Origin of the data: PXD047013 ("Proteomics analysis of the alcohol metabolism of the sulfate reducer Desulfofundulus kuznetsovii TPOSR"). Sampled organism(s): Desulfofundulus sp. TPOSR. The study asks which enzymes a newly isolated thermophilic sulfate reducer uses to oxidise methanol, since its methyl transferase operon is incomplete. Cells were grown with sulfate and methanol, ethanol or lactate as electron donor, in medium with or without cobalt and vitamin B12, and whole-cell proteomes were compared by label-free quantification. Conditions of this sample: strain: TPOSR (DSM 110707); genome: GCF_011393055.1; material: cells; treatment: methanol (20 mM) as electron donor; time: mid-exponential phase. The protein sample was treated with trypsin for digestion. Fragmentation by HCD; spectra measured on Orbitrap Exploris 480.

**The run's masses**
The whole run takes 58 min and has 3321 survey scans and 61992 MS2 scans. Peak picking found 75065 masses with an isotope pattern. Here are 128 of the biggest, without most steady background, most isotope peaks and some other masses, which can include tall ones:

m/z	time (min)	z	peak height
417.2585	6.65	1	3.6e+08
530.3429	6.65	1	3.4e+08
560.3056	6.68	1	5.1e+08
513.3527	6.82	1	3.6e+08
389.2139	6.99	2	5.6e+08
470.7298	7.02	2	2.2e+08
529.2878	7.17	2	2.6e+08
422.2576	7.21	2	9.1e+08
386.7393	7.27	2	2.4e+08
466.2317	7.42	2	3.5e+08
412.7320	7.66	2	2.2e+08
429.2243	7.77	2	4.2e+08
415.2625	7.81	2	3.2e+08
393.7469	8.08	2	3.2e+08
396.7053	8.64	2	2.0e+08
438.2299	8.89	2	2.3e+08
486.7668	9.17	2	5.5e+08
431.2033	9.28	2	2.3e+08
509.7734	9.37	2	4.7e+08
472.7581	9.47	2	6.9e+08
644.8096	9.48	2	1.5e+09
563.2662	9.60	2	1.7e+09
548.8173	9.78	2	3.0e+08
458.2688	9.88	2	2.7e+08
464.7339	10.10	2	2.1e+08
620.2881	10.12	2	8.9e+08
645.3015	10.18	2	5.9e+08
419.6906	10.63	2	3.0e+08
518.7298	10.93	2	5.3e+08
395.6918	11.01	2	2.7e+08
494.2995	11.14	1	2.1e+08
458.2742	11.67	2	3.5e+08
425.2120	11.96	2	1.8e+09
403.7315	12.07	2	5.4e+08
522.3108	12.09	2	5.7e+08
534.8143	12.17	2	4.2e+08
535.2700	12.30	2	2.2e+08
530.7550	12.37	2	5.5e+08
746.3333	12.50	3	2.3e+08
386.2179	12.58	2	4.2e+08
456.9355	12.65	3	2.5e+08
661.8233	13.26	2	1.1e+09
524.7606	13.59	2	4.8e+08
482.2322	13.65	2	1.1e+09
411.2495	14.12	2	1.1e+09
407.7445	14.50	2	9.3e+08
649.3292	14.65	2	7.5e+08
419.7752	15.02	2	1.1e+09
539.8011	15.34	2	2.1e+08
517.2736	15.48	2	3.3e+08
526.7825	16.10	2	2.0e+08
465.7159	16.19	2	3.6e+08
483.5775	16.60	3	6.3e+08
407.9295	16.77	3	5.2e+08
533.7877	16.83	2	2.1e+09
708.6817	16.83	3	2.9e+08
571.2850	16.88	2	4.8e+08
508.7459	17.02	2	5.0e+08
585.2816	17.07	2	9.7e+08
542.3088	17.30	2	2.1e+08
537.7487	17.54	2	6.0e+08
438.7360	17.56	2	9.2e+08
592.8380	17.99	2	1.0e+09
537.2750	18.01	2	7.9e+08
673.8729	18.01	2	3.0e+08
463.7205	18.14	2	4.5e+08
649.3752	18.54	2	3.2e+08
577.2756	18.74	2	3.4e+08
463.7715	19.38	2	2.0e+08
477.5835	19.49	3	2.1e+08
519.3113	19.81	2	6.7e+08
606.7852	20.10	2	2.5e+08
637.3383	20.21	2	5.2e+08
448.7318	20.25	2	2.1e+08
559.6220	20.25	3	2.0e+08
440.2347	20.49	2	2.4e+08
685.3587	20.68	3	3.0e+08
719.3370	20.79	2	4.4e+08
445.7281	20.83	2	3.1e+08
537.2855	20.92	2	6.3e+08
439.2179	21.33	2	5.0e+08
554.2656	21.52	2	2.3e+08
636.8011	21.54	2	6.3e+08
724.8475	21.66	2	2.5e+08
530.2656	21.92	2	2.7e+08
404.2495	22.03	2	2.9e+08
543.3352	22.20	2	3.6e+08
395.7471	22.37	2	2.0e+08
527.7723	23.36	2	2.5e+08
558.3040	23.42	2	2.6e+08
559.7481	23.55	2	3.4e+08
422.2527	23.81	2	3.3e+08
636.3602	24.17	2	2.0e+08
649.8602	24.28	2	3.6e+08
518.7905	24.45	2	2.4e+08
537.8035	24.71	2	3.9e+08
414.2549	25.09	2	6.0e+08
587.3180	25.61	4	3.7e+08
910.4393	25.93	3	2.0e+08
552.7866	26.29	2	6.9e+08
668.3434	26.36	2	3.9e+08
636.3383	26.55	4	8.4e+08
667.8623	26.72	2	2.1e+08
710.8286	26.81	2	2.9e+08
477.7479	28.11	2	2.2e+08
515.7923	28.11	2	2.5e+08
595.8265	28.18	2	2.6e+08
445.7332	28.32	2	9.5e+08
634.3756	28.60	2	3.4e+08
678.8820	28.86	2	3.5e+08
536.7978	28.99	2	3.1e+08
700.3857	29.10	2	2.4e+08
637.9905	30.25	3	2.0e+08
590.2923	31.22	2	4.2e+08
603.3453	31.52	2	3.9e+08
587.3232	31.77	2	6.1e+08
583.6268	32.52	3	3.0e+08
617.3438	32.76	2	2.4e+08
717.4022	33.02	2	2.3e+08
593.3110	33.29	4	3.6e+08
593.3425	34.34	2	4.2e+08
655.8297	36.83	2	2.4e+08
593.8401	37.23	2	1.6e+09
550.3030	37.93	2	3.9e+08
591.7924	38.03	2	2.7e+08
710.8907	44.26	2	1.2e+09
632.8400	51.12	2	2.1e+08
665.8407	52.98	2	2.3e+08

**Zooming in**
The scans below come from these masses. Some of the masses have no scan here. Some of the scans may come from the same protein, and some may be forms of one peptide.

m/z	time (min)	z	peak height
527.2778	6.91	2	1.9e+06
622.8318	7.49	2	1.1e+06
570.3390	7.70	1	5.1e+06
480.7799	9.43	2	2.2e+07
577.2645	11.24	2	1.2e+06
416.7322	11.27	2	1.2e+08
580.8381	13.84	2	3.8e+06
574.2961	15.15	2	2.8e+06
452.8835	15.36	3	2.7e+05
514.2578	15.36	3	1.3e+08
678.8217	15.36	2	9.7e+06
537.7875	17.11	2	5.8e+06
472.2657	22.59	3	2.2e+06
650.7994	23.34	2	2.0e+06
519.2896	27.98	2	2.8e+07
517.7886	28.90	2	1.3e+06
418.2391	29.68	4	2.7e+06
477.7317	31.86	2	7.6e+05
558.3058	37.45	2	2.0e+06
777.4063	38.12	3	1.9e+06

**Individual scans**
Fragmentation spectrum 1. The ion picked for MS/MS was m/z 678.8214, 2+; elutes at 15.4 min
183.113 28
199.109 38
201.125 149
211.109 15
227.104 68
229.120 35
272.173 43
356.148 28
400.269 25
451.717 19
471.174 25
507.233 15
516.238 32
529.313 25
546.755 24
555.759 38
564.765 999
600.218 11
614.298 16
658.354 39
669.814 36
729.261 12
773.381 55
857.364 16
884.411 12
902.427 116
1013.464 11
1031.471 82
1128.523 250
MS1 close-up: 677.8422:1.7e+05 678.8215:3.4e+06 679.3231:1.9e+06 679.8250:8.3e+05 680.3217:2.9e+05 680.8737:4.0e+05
Top candidate: EVPEEDEEKPR
Assignment confidence: confident
From: Putative adenylylsulfate reductase-associated electron transfer protein QmoB (SAMN02745219_03060, A0A1M6L585, Desulfofundulus thermosubterraneus)
Interpreted peaks: y9++ = 564.765, y9 = 1128.523, a2 = 201.125, y7 = 902.427, y8 = 1031.471, PE internal = 227.104, y6 = 773.381, y2 = 272.173, y5 = 658.354, y9-H2O++ = 555.759, PE-CO internal = 199.109, precursor-H2O++ = 669.814, b2 = 229.120, y8++ = 516.238, PEE internal = 356.148, PEED internal = 471.174, y3 = 400.269, y4 = 529.313, y7++ = 451.717, y10++ = 614.298, y8-H2O++ = 507.233, b2-H2O = 211.109, PEEDEE internal = 729.261, y7-H2O = 884.411, y8-H2O = 1013.464, PEEDE internal = 600.218

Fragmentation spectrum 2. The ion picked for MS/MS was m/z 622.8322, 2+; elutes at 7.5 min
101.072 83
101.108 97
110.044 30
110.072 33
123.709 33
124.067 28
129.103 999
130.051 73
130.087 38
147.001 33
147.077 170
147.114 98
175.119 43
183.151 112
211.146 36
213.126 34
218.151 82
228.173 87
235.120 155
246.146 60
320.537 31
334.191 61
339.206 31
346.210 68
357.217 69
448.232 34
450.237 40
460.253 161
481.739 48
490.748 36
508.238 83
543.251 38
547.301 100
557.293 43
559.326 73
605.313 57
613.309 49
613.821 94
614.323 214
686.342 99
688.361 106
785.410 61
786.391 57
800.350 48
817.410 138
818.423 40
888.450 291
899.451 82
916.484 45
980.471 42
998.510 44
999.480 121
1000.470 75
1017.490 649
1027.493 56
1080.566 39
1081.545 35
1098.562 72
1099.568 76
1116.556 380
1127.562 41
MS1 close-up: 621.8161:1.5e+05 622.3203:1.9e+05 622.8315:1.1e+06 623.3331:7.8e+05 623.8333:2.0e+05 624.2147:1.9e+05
Top candidate: KVEAEEVNQAK
Assignment confidence: confident
From: UPF0297 protein SAMN02745219_02281 (SAMN02745219_02281, A0A1M6ICZ7, Desulfofundulus thermosubterraneus)
Interpreted peaks: y1-H2O = 129.103, y9 = 1017.490, y10 = 1116.556, y8 = 888.450, precursor-NH3++ = 614.323, y4 = 460.253, y7 = 817.410, y9-H2O = 999.480, y6 = 688.361, b6 = 686.342, y1 = 147.114, a1 = 101.108, precursor-H2O++ = 613.821, b2 = 228.173, immonium Q = 101.072, b8 = 899.451, y2 = 218.151, b10 13C = 1099.568, y9-NH3 = 1000.470, y5 = 559.326, b10 = 1098.562, b3 = 357.217, y3 = 346.210, b7 = 785.410, b9 = 1027.493, b5 = 557.293, b8++ = 450.237, y1-NH3 = 130.087, b2-NH3 = 211.146, b3-H2O = 339.206

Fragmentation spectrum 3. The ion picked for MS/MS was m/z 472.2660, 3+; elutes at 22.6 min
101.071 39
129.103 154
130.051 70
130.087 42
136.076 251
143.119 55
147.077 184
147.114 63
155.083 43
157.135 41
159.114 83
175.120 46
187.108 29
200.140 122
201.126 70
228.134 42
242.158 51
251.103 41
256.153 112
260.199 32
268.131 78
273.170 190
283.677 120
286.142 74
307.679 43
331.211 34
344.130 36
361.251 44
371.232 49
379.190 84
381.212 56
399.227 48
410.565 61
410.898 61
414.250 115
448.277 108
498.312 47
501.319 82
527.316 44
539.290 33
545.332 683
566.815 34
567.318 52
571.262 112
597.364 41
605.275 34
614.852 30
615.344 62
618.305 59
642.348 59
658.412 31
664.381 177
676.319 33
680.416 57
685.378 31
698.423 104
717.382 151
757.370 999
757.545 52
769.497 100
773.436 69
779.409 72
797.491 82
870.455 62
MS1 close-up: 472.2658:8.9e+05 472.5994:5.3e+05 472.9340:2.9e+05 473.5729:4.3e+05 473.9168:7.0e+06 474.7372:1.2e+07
Top candidate: SVRAPMDIPSTIK
Assignment confidence: confident
From: Putative adenylylsulfate reductase-associated electron transfer protein QmoB (SAMN02745219_03060, A0A1M6L585, Desulfofundulus thermosubterraneus)
Interpreted peaks: b7 = 757.370, y5 = 545.332, y5++ = 273.170, y12++ = 664.381, y1-H2O = 129.103, b4 = 414.250, b5++ = 256.153, y4 = 448.277, b7++ = 379.190, a2 = 159.114, PST-H2O internal = 268.131, PST internal = 286.142, y7 = 773.436, y1 = 147.114, b8 = 870.455, b6 = 642.348, IPST internal = 399.227, y5-H2O = 527.316, y3 = 361.251, y1-NH3 = 130.087, PMD internal = 344.130, y2 = 260.199, y6 = 658.412, y11++ = 614.852, b2 = 187.108

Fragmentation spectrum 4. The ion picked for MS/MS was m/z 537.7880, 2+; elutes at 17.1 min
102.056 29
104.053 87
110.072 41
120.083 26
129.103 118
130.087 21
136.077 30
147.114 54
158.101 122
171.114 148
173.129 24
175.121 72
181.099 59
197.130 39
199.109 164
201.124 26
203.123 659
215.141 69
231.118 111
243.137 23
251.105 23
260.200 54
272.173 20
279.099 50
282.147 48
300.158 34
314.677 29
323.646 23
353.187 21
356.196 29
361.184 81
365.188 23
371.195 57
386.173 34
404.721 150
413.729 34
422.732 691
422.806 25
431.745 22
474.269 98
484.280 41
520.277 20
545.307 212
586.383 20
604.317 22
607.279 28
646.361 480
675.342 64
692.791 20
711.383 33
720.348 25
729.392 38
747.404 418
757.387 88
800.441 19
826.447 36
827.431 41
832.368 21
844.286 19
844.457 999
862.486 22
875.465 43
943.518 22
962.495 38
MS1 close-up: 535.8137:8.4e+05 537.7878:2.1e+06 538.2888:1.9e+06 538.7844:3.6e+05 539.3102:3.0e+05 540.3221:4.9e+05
Top candidate: MVPTTAIGER
Assignment confidence: confident
From: Putative adenylylsulfate reductase-associated electron transfer protein QmoB (SAMN02745219_03060, A0A1M6L585, Desulfofundulus thermosubterraneus)
Interpreted peaks: y8 = 844.457, y8++ = 422.732, a2 = 203.123, y6 = 646.361, y7 = 747.404, y5 = 545.307, PT internal = 199.109, IG internal = 171.114, b2 = 231.118, y4 = 474.269, immonium M = 104.053, y3 = 361.184, y1 = 175.121, PT-H2O internal = 181.099, PTTA internal = 371.195, PTT-H2O internal = 282.147, y8-NH3 = 827.431, PTTAI internal = 484.280, VP internal = 197.130, y7-H2O = 729.392, y8-H2O = 826.447, y8-H2O++ = 413.729, PTT internal = 300.158, immonium E = 102.056, y6-H2O++ = 314.677, y9 = 943.518

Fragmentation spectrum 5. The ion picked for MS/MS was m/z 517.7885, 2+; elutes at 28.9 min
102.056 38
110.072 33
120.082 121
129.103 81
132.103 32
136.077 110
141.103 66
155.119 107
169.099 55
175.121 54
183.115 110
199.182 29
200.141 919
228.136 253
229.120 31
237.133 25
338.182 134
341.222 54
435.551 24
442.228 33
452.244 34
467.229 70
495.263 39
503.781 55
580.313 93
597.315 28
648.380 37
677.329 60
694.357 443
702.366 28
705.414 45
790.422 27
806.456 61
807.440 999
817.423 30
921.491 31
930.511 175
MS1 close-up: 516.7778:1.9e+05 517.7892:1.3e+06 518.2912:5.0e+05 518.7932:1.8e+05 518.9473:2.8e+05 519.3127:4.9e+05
Top candidate: NILNLEYR
Assignment confidence: confident
From: Putative adenylylsulfate reductase-associated electron transfer protein QmoB (SAMN02745219_03060, A0A1M6L585, Desulfofundulus thermosubterraneus)
Interpreted peaks: y6 = 807.440, a2 = 200.141, y5 = 694.357, b2 = 228.136, y2 = 338.182, immonium Y = 136.077, y4 = 580.313, y3 = 467.229, y5-NH3 = 677.329, y1 = 175.121, b3 = 341.222, immonium E = 102.056, y6-NH3 = 790.422

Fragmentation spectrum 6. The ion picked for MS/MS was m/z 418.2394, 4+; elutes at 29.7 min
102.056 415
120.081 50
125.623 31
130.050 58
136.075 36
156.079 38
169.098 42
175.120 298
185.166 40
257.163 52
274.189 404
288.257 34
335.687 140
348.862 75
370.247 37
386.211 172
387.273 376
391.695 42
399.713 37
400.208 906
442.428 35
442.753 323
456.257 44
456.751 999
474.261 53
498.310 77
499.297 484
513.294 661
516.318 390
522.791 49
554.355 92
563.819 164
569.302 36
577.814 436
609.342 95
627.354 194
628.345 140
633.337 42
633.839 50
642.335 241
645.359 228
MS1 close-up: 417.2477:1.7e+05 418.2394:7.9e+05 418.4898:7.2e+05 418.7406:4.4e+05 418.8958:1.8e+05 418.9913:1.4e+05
Top candidate: RLERDELLEELVR
Assignment confidence: confident
From: UPF0297 protein SAMN02745219_02281 (SAMN02745219_02281, A0A1M6ICZ7, Desulfofundulus thermosubterraneus)
Interpreted peaks: b7++ = 456.751, b6++ = 400.208, b8++ = 513.294, b9++ = 577.814, immonium E = 102.056, y2 = 274.189, y4 = 516.318, y3 = 387.273, y1 = 175.120, b10++ = 642.335, y5 = 645.359, y5-H2O = 627.354, b5++ = 335.687, y4-H2O = 498.310, y2-NH3 = 257.163, b10-H2O++ 13C = 633.839, b6-NH3++ = 391.695, b10-H2O++ = 633.337, y3-NH3 = 370.247, b9-NH3++ = 569.302

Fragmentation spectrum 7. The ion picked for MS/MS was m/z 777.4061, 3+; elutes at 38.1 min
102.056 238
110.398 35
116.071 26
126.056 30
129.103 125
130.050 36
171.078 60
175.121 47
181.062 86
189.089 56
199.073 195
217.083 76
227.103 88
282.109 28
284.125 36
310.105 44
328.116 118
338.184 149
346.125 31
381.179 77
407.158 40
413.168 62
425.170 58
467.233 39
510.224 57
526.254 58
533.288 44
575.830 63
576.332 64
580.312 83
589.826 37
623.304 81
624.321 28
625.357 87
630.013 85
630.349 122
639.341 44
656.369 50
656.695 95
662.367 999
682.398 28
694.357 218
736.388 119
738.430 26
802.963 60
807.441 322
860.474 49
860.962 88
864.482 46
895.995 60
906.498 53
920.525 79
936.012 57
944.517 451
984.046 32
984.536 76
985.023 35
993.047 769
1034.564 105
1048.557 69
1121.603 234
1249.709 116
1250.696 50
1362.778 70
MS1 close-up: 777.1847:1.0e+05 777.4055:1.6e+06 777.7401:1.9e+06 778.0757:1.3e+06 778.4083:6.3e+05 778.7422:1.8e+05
Against scan 5, the neutral mass is about 1295.63 Da heavier. Shared peaks include scan 5's y1, y2, y3, y4, y5 and y6.
Top candidate: ESEPPADEIIKSNILNLEYR
Assignment confidence: confident
From: Putative adenylylsulfate reductase-associated electron transfer protein QmoB (SAMN02745219_03060, A0A1M6L585, Desulfofundulus thermosubterraneus)
Interpreted peaks: y17+++ = 662.367, y17++ = 993.047, y16++ = 944.517, y6 = 807.441, a1 = 102.056, y9 = 1121.603, y5 = 694.357, b2-H2O = 199.073, y2 = 338.184, b3-H2O = 328.116, y10 = 1249.709, y8 = 1034.564, EP internal = 227.103, y10++ = 625.357, y4 = 580.312, PPADEI internal = 623.304, y7 = 920.525, PPAD internal = 381.179, y17-NH3++ = 984.536, b2 = 217.083, y11 = 1362.778, y18-H2O++ = 1048.557, PADE internal = 413.168, y15++ = 895.995, y13++ = 802.963, PADEI internal = 526.254, b4-H2O = 425.170, PPADE internal = 510.224, y16-NH3++ = 936.012, a2 = 189.089, y14++ = 860.474, y1 = 175.121, PADEII internal = 639.341, y3 = 467.233, PAD internal = 284.125, y17-H2O++ = 984.046, b3 = 346.125, y12++ = 738.430

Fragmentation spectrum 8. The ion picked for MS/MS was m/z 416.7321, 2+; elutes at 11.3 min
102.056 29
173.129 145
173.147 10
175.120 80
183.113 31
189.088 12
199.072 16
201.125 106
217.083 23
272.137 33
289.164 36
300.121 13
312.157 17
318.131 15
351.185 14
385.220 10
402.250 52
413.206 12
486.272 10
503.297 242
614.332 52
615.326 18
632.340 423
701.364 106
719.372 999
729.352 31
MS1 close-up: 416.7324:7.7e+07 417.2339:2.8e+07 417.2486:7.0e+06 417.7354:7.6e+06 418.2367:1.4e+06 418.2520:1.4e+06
Top candidate: ISETLNR
Assignment confidence: confident
From: Putative adenylylsulfate reductase-associated electron transfer protein QmoB (SAMN02745219_03060, A0A1M6L585, Desulfofundulus thermosubterraneus)
Interpreted peaks: y6 = 719.372, y5 = 632.340, y4 = 503.297, a2 = 173.129, y6-H2O = 701.364, b2 = 201.125, y1 = 175.120, y5-H2O = 614.332, y3 = 402.250, y2 = 289.164, y2-NH3 = 272.137, b2-H2O = 183.113, immonium E = 102.056, SE internal = 217.083, b3-H2O = 312.157, SE-H2O internal = 199.072, SET internal = 318.131, y6-H2O++ = 351.185, SET-H2O internal = 300.121, SE-CO internal = 189.088, b4-H2O = 413.206, y4-NH3 = 486.272, y3-NH3 = 385.220

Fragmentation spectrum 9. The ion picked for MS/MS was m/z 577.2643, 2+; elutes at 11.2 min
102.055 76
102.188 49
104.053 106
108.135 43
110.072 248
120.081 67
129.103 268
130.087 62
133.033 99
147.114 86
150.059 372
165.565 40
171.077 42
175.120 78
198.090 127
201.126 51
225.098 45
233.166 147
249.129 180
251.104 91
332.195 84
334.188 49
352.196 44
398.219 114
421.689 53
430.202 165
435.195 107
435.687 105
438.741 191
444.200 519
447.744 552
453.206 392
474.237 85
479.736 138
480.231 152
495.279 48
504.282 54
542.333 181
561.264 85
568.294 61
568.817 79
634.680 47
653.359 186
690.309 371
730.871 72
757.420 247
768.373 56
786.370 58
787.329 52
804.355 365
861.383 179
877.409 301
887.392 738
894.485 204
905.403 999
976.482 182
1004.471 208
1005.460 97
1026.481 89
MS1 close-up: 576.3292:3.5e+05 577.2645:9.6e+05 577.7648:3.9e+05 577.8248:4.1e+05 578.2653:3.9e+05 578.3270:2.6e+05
Top candidate: SRETSENTVM
Assignment confidence: confident
From: UPF0297 protein SAMN02745219_02281 (SAMN02745219_02281, A0A1M6ICZ7, Desulfofundulus thermosubterraneus)
Interpreted peaks: b8 = 905.403, b8-H2O = 887.392, b8-H2O++ = 444.200, b8++ = 453.206, y1 = 150.059, b6 = 690.309, b7 = 804.355, a8 = 877.409, b9 = 1004.471, a9 = 976.482, y2 = 249.129, immonium M = 104.053, b4 = 474.237, b5 = 561.264, immonium E = 102.055, b7-NH3 = 787.329, TV internal = 201.126

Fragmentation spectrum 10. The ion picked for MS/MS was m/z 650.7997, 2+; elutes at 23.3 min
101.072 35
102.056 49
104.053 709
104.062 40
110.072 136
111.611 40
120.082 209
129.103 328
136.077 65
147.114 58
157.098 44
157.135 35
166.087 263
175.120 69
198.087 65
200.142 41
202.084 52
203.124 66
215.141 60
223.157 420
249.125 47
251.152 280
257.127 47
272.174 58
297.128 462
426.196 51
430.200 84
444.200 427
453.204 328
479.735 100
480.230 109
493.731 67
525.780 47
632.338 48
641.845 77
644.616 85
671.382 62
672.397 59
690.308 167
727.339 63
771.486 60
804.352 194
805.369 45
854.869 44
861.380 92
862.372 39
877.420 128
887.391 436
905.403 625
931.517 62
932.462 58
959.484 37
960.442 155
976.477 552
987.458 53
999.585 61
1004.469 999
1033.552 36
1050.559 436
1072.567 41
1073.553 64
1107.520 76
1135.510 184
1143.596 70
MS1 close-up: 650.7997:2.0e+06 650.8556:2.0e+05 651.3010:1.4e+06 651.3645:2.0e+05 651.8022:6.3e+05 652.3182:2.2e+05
Relative to scan 9, this peptide measures about 147.07 Da heavier. The peaks in common include scan 9's b6, b7, b8, b8++ and b9. Moved by the same mass: scan 9's y1 to 297.128 (y2 here).
Top candidate: SRETSENTVMF
Assignment confidence: confident
From: UPF0297 protein SAMN02745219_02281 (SAMN02745219_02281, A0A1M6ICZ7, Desulfofundulus thermosubterraneus)
Interpreted peaks: b9 = 1004.469, immonium M = 104.053, b8 = 905.403, a9 = 976.477, y2 = 297.128, b8-H2O = 887.391, b8-H2O++ = 444.200, b8++ = 453.204, y1 = 166.087, immonium F = 120.082, b7 = 804.352, b10 = 1135.510, b6 = 690.308, a10 = 1107.520, b9-H2O++ = 493.731, immonium E = 102.056

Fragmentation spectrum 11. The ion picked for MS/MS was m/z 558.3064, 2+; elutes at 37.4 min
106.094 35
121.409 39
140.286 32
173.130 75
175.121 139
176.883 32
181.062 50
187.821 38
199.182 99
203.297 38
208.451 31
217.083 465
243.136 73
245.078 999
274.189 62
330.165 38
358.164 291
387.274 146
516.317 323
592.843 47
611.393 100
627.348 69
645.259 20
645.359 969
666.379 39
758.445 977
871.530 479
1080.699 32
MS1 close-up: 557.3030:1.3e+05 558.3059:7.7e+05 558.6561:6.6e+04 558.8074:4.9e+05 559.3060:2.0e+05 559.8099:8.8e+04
Against scan 6, this peptide measures about 554.33 Da lighter. Recurring here: that scan's y1, y2, y3, y4 and y5.
Top candidate: DELLEELVR
Assignment confidence: confident
From: UPF0297 protein SAMN02745219_02281 (SAMN02745219_02281, A0A1M6ICZ7, Desulfofundulus thermosubterraneus)
Interpreted peaks: b2 = 245.078, y6 = 758.445, y5 = 645.359, y7 = 871.530, a2 = 217.083, y4 = 516.317, b3 = 358.164, y3 = 387.274, y1 = 175.121, EL internal = 243.136, y5-H2O = 627.348, y2 = 274.189, a3 = 330.165

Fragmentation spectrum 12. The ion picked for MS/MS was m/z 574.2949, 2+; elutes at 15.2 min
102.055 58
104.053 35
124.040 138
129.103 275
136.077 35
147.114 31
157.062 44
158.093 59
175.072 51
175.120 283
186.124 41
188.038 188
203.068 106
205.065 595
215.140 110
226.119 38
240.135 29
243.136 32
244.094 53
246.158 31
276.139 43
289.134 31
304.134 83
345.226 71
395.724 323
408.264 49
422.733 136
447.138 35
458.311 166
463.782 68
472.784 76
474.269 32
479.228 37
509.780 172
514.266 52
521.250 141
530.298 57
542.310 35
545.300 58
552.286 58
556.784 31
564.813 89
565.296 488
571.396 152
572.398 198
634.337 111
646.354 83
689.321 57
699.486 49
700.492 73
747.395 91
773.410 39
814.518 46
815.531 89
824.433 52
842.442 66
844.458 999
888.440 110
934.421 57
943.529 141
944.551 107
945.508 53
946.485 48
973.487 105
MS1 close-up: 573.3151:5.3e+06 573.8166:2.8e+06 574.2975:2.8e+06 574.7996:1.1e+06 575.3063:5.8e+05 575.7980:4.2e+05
Compared with scan 4, the neutral mass is about 73.01 Da heavier. The peaks in common include scan 4's y1, y4, y6, y8, y8++ and y9. Moved by the same mass: that scan's b2 to 304.134 (b3 here).
Top candidate: GM[Oxidation]VPTTAIGER
Assignment confidence: confident
From: Putative adenylylsulfate reductase-associated electron transfer protein QmoB (SAMN02745219_03060, A0A1M6L585, Desulfofundulus thermosubterraneus)
Interpreted peaks: y8 = 844.458, b2 = 205.065, precursor-H2O++ = 565.296, y1 = 175.120, y9 = 943.529, y8++ = 422.733, b3 = 304.134, y6 = 646.354, y1-NH3 = 158.093, immonium E = 102.055, a3 = 276.139, immonium M = 104.053, y4 = 474.269, b3-CH4SO = 240.135

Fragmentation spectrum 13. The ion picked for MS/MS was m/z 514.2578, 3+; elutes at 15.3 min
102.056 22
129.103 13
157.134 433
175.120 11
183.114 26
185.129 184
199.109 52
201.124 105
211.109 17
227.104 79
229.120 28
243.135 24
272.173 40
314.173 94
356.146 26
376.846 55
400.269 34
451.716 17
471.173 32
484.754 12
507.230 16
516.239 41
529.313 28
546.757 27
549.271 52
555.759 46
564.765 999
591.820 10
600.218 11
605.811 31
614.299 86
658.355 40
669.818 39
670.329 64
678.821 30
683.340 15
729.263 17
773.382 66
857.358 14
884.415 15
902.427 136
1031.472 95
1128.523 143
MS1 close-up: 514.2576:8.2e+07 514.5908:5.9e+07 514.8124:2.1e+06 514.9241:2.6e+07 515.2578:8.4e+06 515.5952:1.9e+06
Against scan 1, the neutral mass is about 184.12 Da heavier. The two peak together, so the shorter may have broken off the longer in the ion source. The peaks in common include that scan's y6, y7, y7++, y8, y8++, y9, y9++ and y10++.
Top candidate: AIEVPEEDEEKPR
Assignment confidence: confident
From: Putative adenylylsulfate reductase-associated electron transfer protein QmoB (SAMN02745219_03060, A0A1M6L585, Desulfofundulus thermosubterraneus)
Interpreted peaks: y9++ = 564.765, a2 = 157.134, b2 = 185.129, y9 = 1128.523, y7 = 902.427, EV-CO internal = 201.124, y8 = 1031.472, b3 = 314.173, y10++ = 614.299, PE internal = 227.104, y6 = 773.382, PE-CO internal = 199.109, y9-H2O++ = 555.759, y8++ = 516.239, y2 = 272.173, y5 = 658.355, y11-H2O++ = 669.818, y3 = 400.269, PEED internal = 471.173, y11++ = 678.821, EV internal = 229.120, y4 = 529.313, PEE internal = 356.146, IE internal = 243.135, immonium E = 102.056, PEEDEE internal = 729.263, EV-H2O internal = 211.109, y7++ = 451.716, y8-H2O++ = 507.230, y7-H2O = 884.415, PEEDE internal = 600.218, y1 = 175.120

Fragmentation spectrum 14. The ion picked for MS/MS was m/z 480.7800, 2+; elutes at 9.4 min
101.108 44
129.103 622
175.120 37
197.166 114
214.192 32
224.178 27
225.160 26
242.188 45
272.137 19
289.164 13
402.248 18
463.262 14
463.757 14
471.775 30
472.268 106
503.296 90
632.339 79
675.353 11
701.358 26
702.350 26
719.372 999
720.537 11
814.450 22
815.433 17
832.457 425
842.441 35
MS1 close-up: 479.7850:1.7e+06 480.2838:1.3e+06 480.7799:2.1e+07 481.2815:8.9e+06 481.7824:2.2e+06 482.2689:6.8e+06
Relative to scan 8, the neutral mass is about 128.10 Da heavier. The peaks in common include that scan's y1, y2, y3, y4, y5 and y6.
Top candidate: KISETLNR
Assignment confidence: confident
From: Putative adenylylsulfate reductase-associated electron transfer protein QmoB (SAMN02745219_03060, A0A1M6L585, Desulfofundulus thermosubterraneus)
Interpreted peaks: y6 = 719.372, y7 = 832.457, precursor-NH3++ = 472.268, y4 = 503.296, y5 = 632.339, b2 = 242.188, a1 = 101.108, y1 = 175.120, a2 = 214.192, precursor-H2O++ = 471.775, b2-H2O = 224.178, b2-NH3 = 225.160, y6-NH3 = 702.350, y6-H2O = 701.358, y7-H2O = 814.450, y2-NH3 = 272.137, y3 = 402.248, y7-NH3 = 815.433, y2 = 289.164

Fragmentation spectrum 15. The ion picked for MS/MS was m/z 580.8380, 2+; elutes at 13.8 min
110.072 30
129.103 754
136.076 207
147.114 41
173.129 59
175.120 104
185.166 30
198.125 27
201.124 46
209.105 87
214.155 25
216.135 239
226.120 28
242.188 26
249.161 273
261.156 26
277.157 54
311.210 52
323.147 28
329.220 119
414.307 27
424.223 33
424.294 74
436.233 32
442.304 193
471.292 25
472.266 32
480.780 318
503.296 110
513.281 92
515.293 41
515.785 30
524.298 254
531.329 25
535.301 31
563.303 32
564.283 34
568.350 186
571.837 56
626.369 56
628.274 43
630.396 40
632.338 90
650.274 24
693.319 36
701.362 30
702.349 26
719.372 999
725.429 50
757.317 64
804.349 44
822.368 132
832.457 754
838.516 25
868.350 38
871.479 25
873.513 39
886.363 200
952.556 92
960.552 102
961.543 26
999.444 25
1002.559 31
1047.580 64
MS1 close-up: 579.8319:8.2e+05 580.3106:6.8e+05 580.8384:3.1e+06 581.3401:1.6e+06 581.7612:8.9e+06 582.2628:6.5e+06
Relative to scan 14, the neutral mass is about 200.12 Da heavier. The peaks in common include that scan's y1, y4, y5, y6 and y7. Moved by the same mass: that scan's b2 to 442.304 (b4 here).
Top candidate: LSKISETLNR
Assignment confidence: confident
From: Putative adenylylsulfate reductase-associated electron transfer protein QmoB (SAMN02745219_03060, A0A1M6L585, Desulfofundulus thermosubterraneus)
Interpreted peaks: y6 = 719.372, y7 = 832.457, y8++ = 480.780, y9++ = 524.298, SK internal = 216.135, b4 = 442.304, b3 = 329.220, y4 = 503.296, y1 = 175.120, y8 = 960.552, y5 = 632.338, b4-H2O = 424.294, y9 = 1047.580, a2 = 173.129, precursor-H2O++ = 571.837, b3-H2O = 311.210, b2 = 201.124, y9-H2O++ = 515.293, y8-NH3++ = 472.266, y9-NH3++ = 515.785, y6-H2O = 701.362, a4 = 414.307, SK-H2O internal = 198.125, KI internal = 242.188, y6-NH3 = 702.349
Further peaks fit a co-eluting peptide: YIEEGM[Oxidation]YGGK, 2+, precursor 581.76. Ions: y1 = 147.114, y3 = 261.156, b2 = 277.157, y4 = 424.223, y7 = 757.317, y8 = 886.363, y9 = 999.444

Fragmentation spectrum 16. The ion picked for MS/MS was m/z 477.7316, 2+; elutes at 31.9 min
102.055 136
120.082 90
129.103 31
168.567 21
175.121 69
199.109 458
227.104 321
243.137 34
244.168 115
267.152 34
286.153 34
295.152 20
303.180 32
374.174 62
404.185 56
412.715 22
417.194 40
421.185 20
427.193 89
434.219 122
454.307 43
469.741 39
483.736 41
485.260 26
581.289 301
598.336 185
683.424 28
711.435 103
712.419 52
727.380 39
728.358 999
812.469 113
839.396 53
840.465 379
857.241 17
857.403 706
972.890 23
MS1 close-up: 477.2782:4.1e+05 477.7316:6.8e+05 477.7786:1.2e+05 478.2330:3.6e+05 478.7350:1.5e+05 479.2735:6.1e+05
Top candidate: PEFFMQR
Assignment confidence: confident
From: Putative adenylylsulfate reductase-associated electron transfer protein QmoB (SAMN02745219_03060, A0A1M6L585, Desulfofundulus thermosubterraneus)
Interpreted peaks: y5 = 728.358, y6 = 857.403, a2 = 199.109, b2 = 227.104, y4 = 581.289, immonium E = 102.055, y3 = 434.219, immonium F = 120.082, y1 = 175.121, b3 = 374.174, y6-H2O = 839.396, y3-NH3 = 417.194, y2-NH3 = 286.153, y2 = 303.180

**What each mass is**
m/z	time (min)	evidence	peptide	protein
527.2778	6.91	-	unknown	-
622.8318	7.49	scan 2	KVEAEEVNQAK	UPF0297 protein SAMN02745219_02281 (A0A1M6ICZ7)
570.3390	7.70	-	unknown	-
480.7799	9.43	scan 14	KISETLNR	Putative adenylylsulfate reductase-associated electron transfer protein QmoB (A0A1M6L585)
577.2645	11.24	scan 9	SRETSENTVM	UPF0297 protein SAMN02745219_02281 (A0A1M6ICZ7)
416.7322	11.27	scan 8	ISETLNR	Putative adenylylsulfate reductase-associated electron transfer protein QmoB (A0A1M6L585)
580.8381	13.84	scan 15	LSKISETLNR	Putative adenylylsulfate reductase-associated electron transfer protein QmoB (A0A1M6L585)
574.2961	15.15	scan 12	GM[Oxidation]VPTTAIGER	Putative adenylylsulfate reductase-associated electron transfer protein QmoB (A0A1M6L585)
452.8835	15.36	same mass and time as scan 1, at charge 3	EVPEEDEEKPR	Putative adenylylsulfate reductase-associated electron transfer protein QmoB (A0A1M6L585)
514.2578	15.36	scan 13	AIEVPEEDEEKPR	Putative adenylylsulfate reductase-associated electron transfer protein QmoB (A0A1M6L585)
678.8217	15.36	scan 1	EVPEEDEEKPR	Putative adenylylsulfate reductase-associated electron transfer protein QmoB (A0A1M6L585)
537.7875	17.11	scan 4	MVPTTAIGER	Putative adenylylsulfate reductase-associated electron transfer protein QmoB (A0A1M6L585)
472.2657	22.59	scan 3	SVRAPMDIPSTIK	Putative adenylylsulfate reductase-associated electron transfer protein QmoB (A0A1M6L585)
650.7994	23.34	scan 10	SRETSENTVMF	UPF0297 protein SAMN02745219_02281 (A0A1M6ICZ7)
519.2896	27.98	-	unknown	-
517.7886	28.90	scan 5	NILNLEYR	Putative adenylylsulfate reductase-associated electron transfer protein QmoB (A0A1M6L585)
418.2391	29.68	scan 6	RLERDELLEELVR	UPF0297 protein SAMN02745219_02281 (A0A1M6ICZ7)
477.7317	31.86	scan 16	PEFFMQR	Putative adenylylsulfate reductase-associated electron transfer protein QmoB (A0A1M6L585)
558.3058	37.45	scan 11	DELLEELVR	UPF0297 protein SAMN02745219_02281 (A0A1M6ICZ7)
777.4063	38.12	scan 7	ESEPPADEIIKSNILNLEYR	Putative adenylylsulfate reductase-associated electron transfer protein QmoB (A0A1M6L585)

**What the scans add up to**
- Scans 1, 3, 4, 5, 7, 8, 12, 13, 14, 15 and 16: 11 peptides of Putative adenylylsulfate reductase-associated electron transfer protein QmoB (SAMN02745219_03060, A0A1M6L585, Desulfofundulus thermosubterraneus). These scans cover residues 405-415, 426-445, 479-491, 523-529, 591-603 and 684-693 of its 736 residues.
- Scans 2, 6, 9, 10 and 11: 5 peptides of UPF0297 protein SAMN02745219_02281 (SAMN02745219_02281, A0A1M6ICZ7, Desulfofundulus thermosubterraneus). These scans cover residues 2-23 and 68-80 of its 89 residues.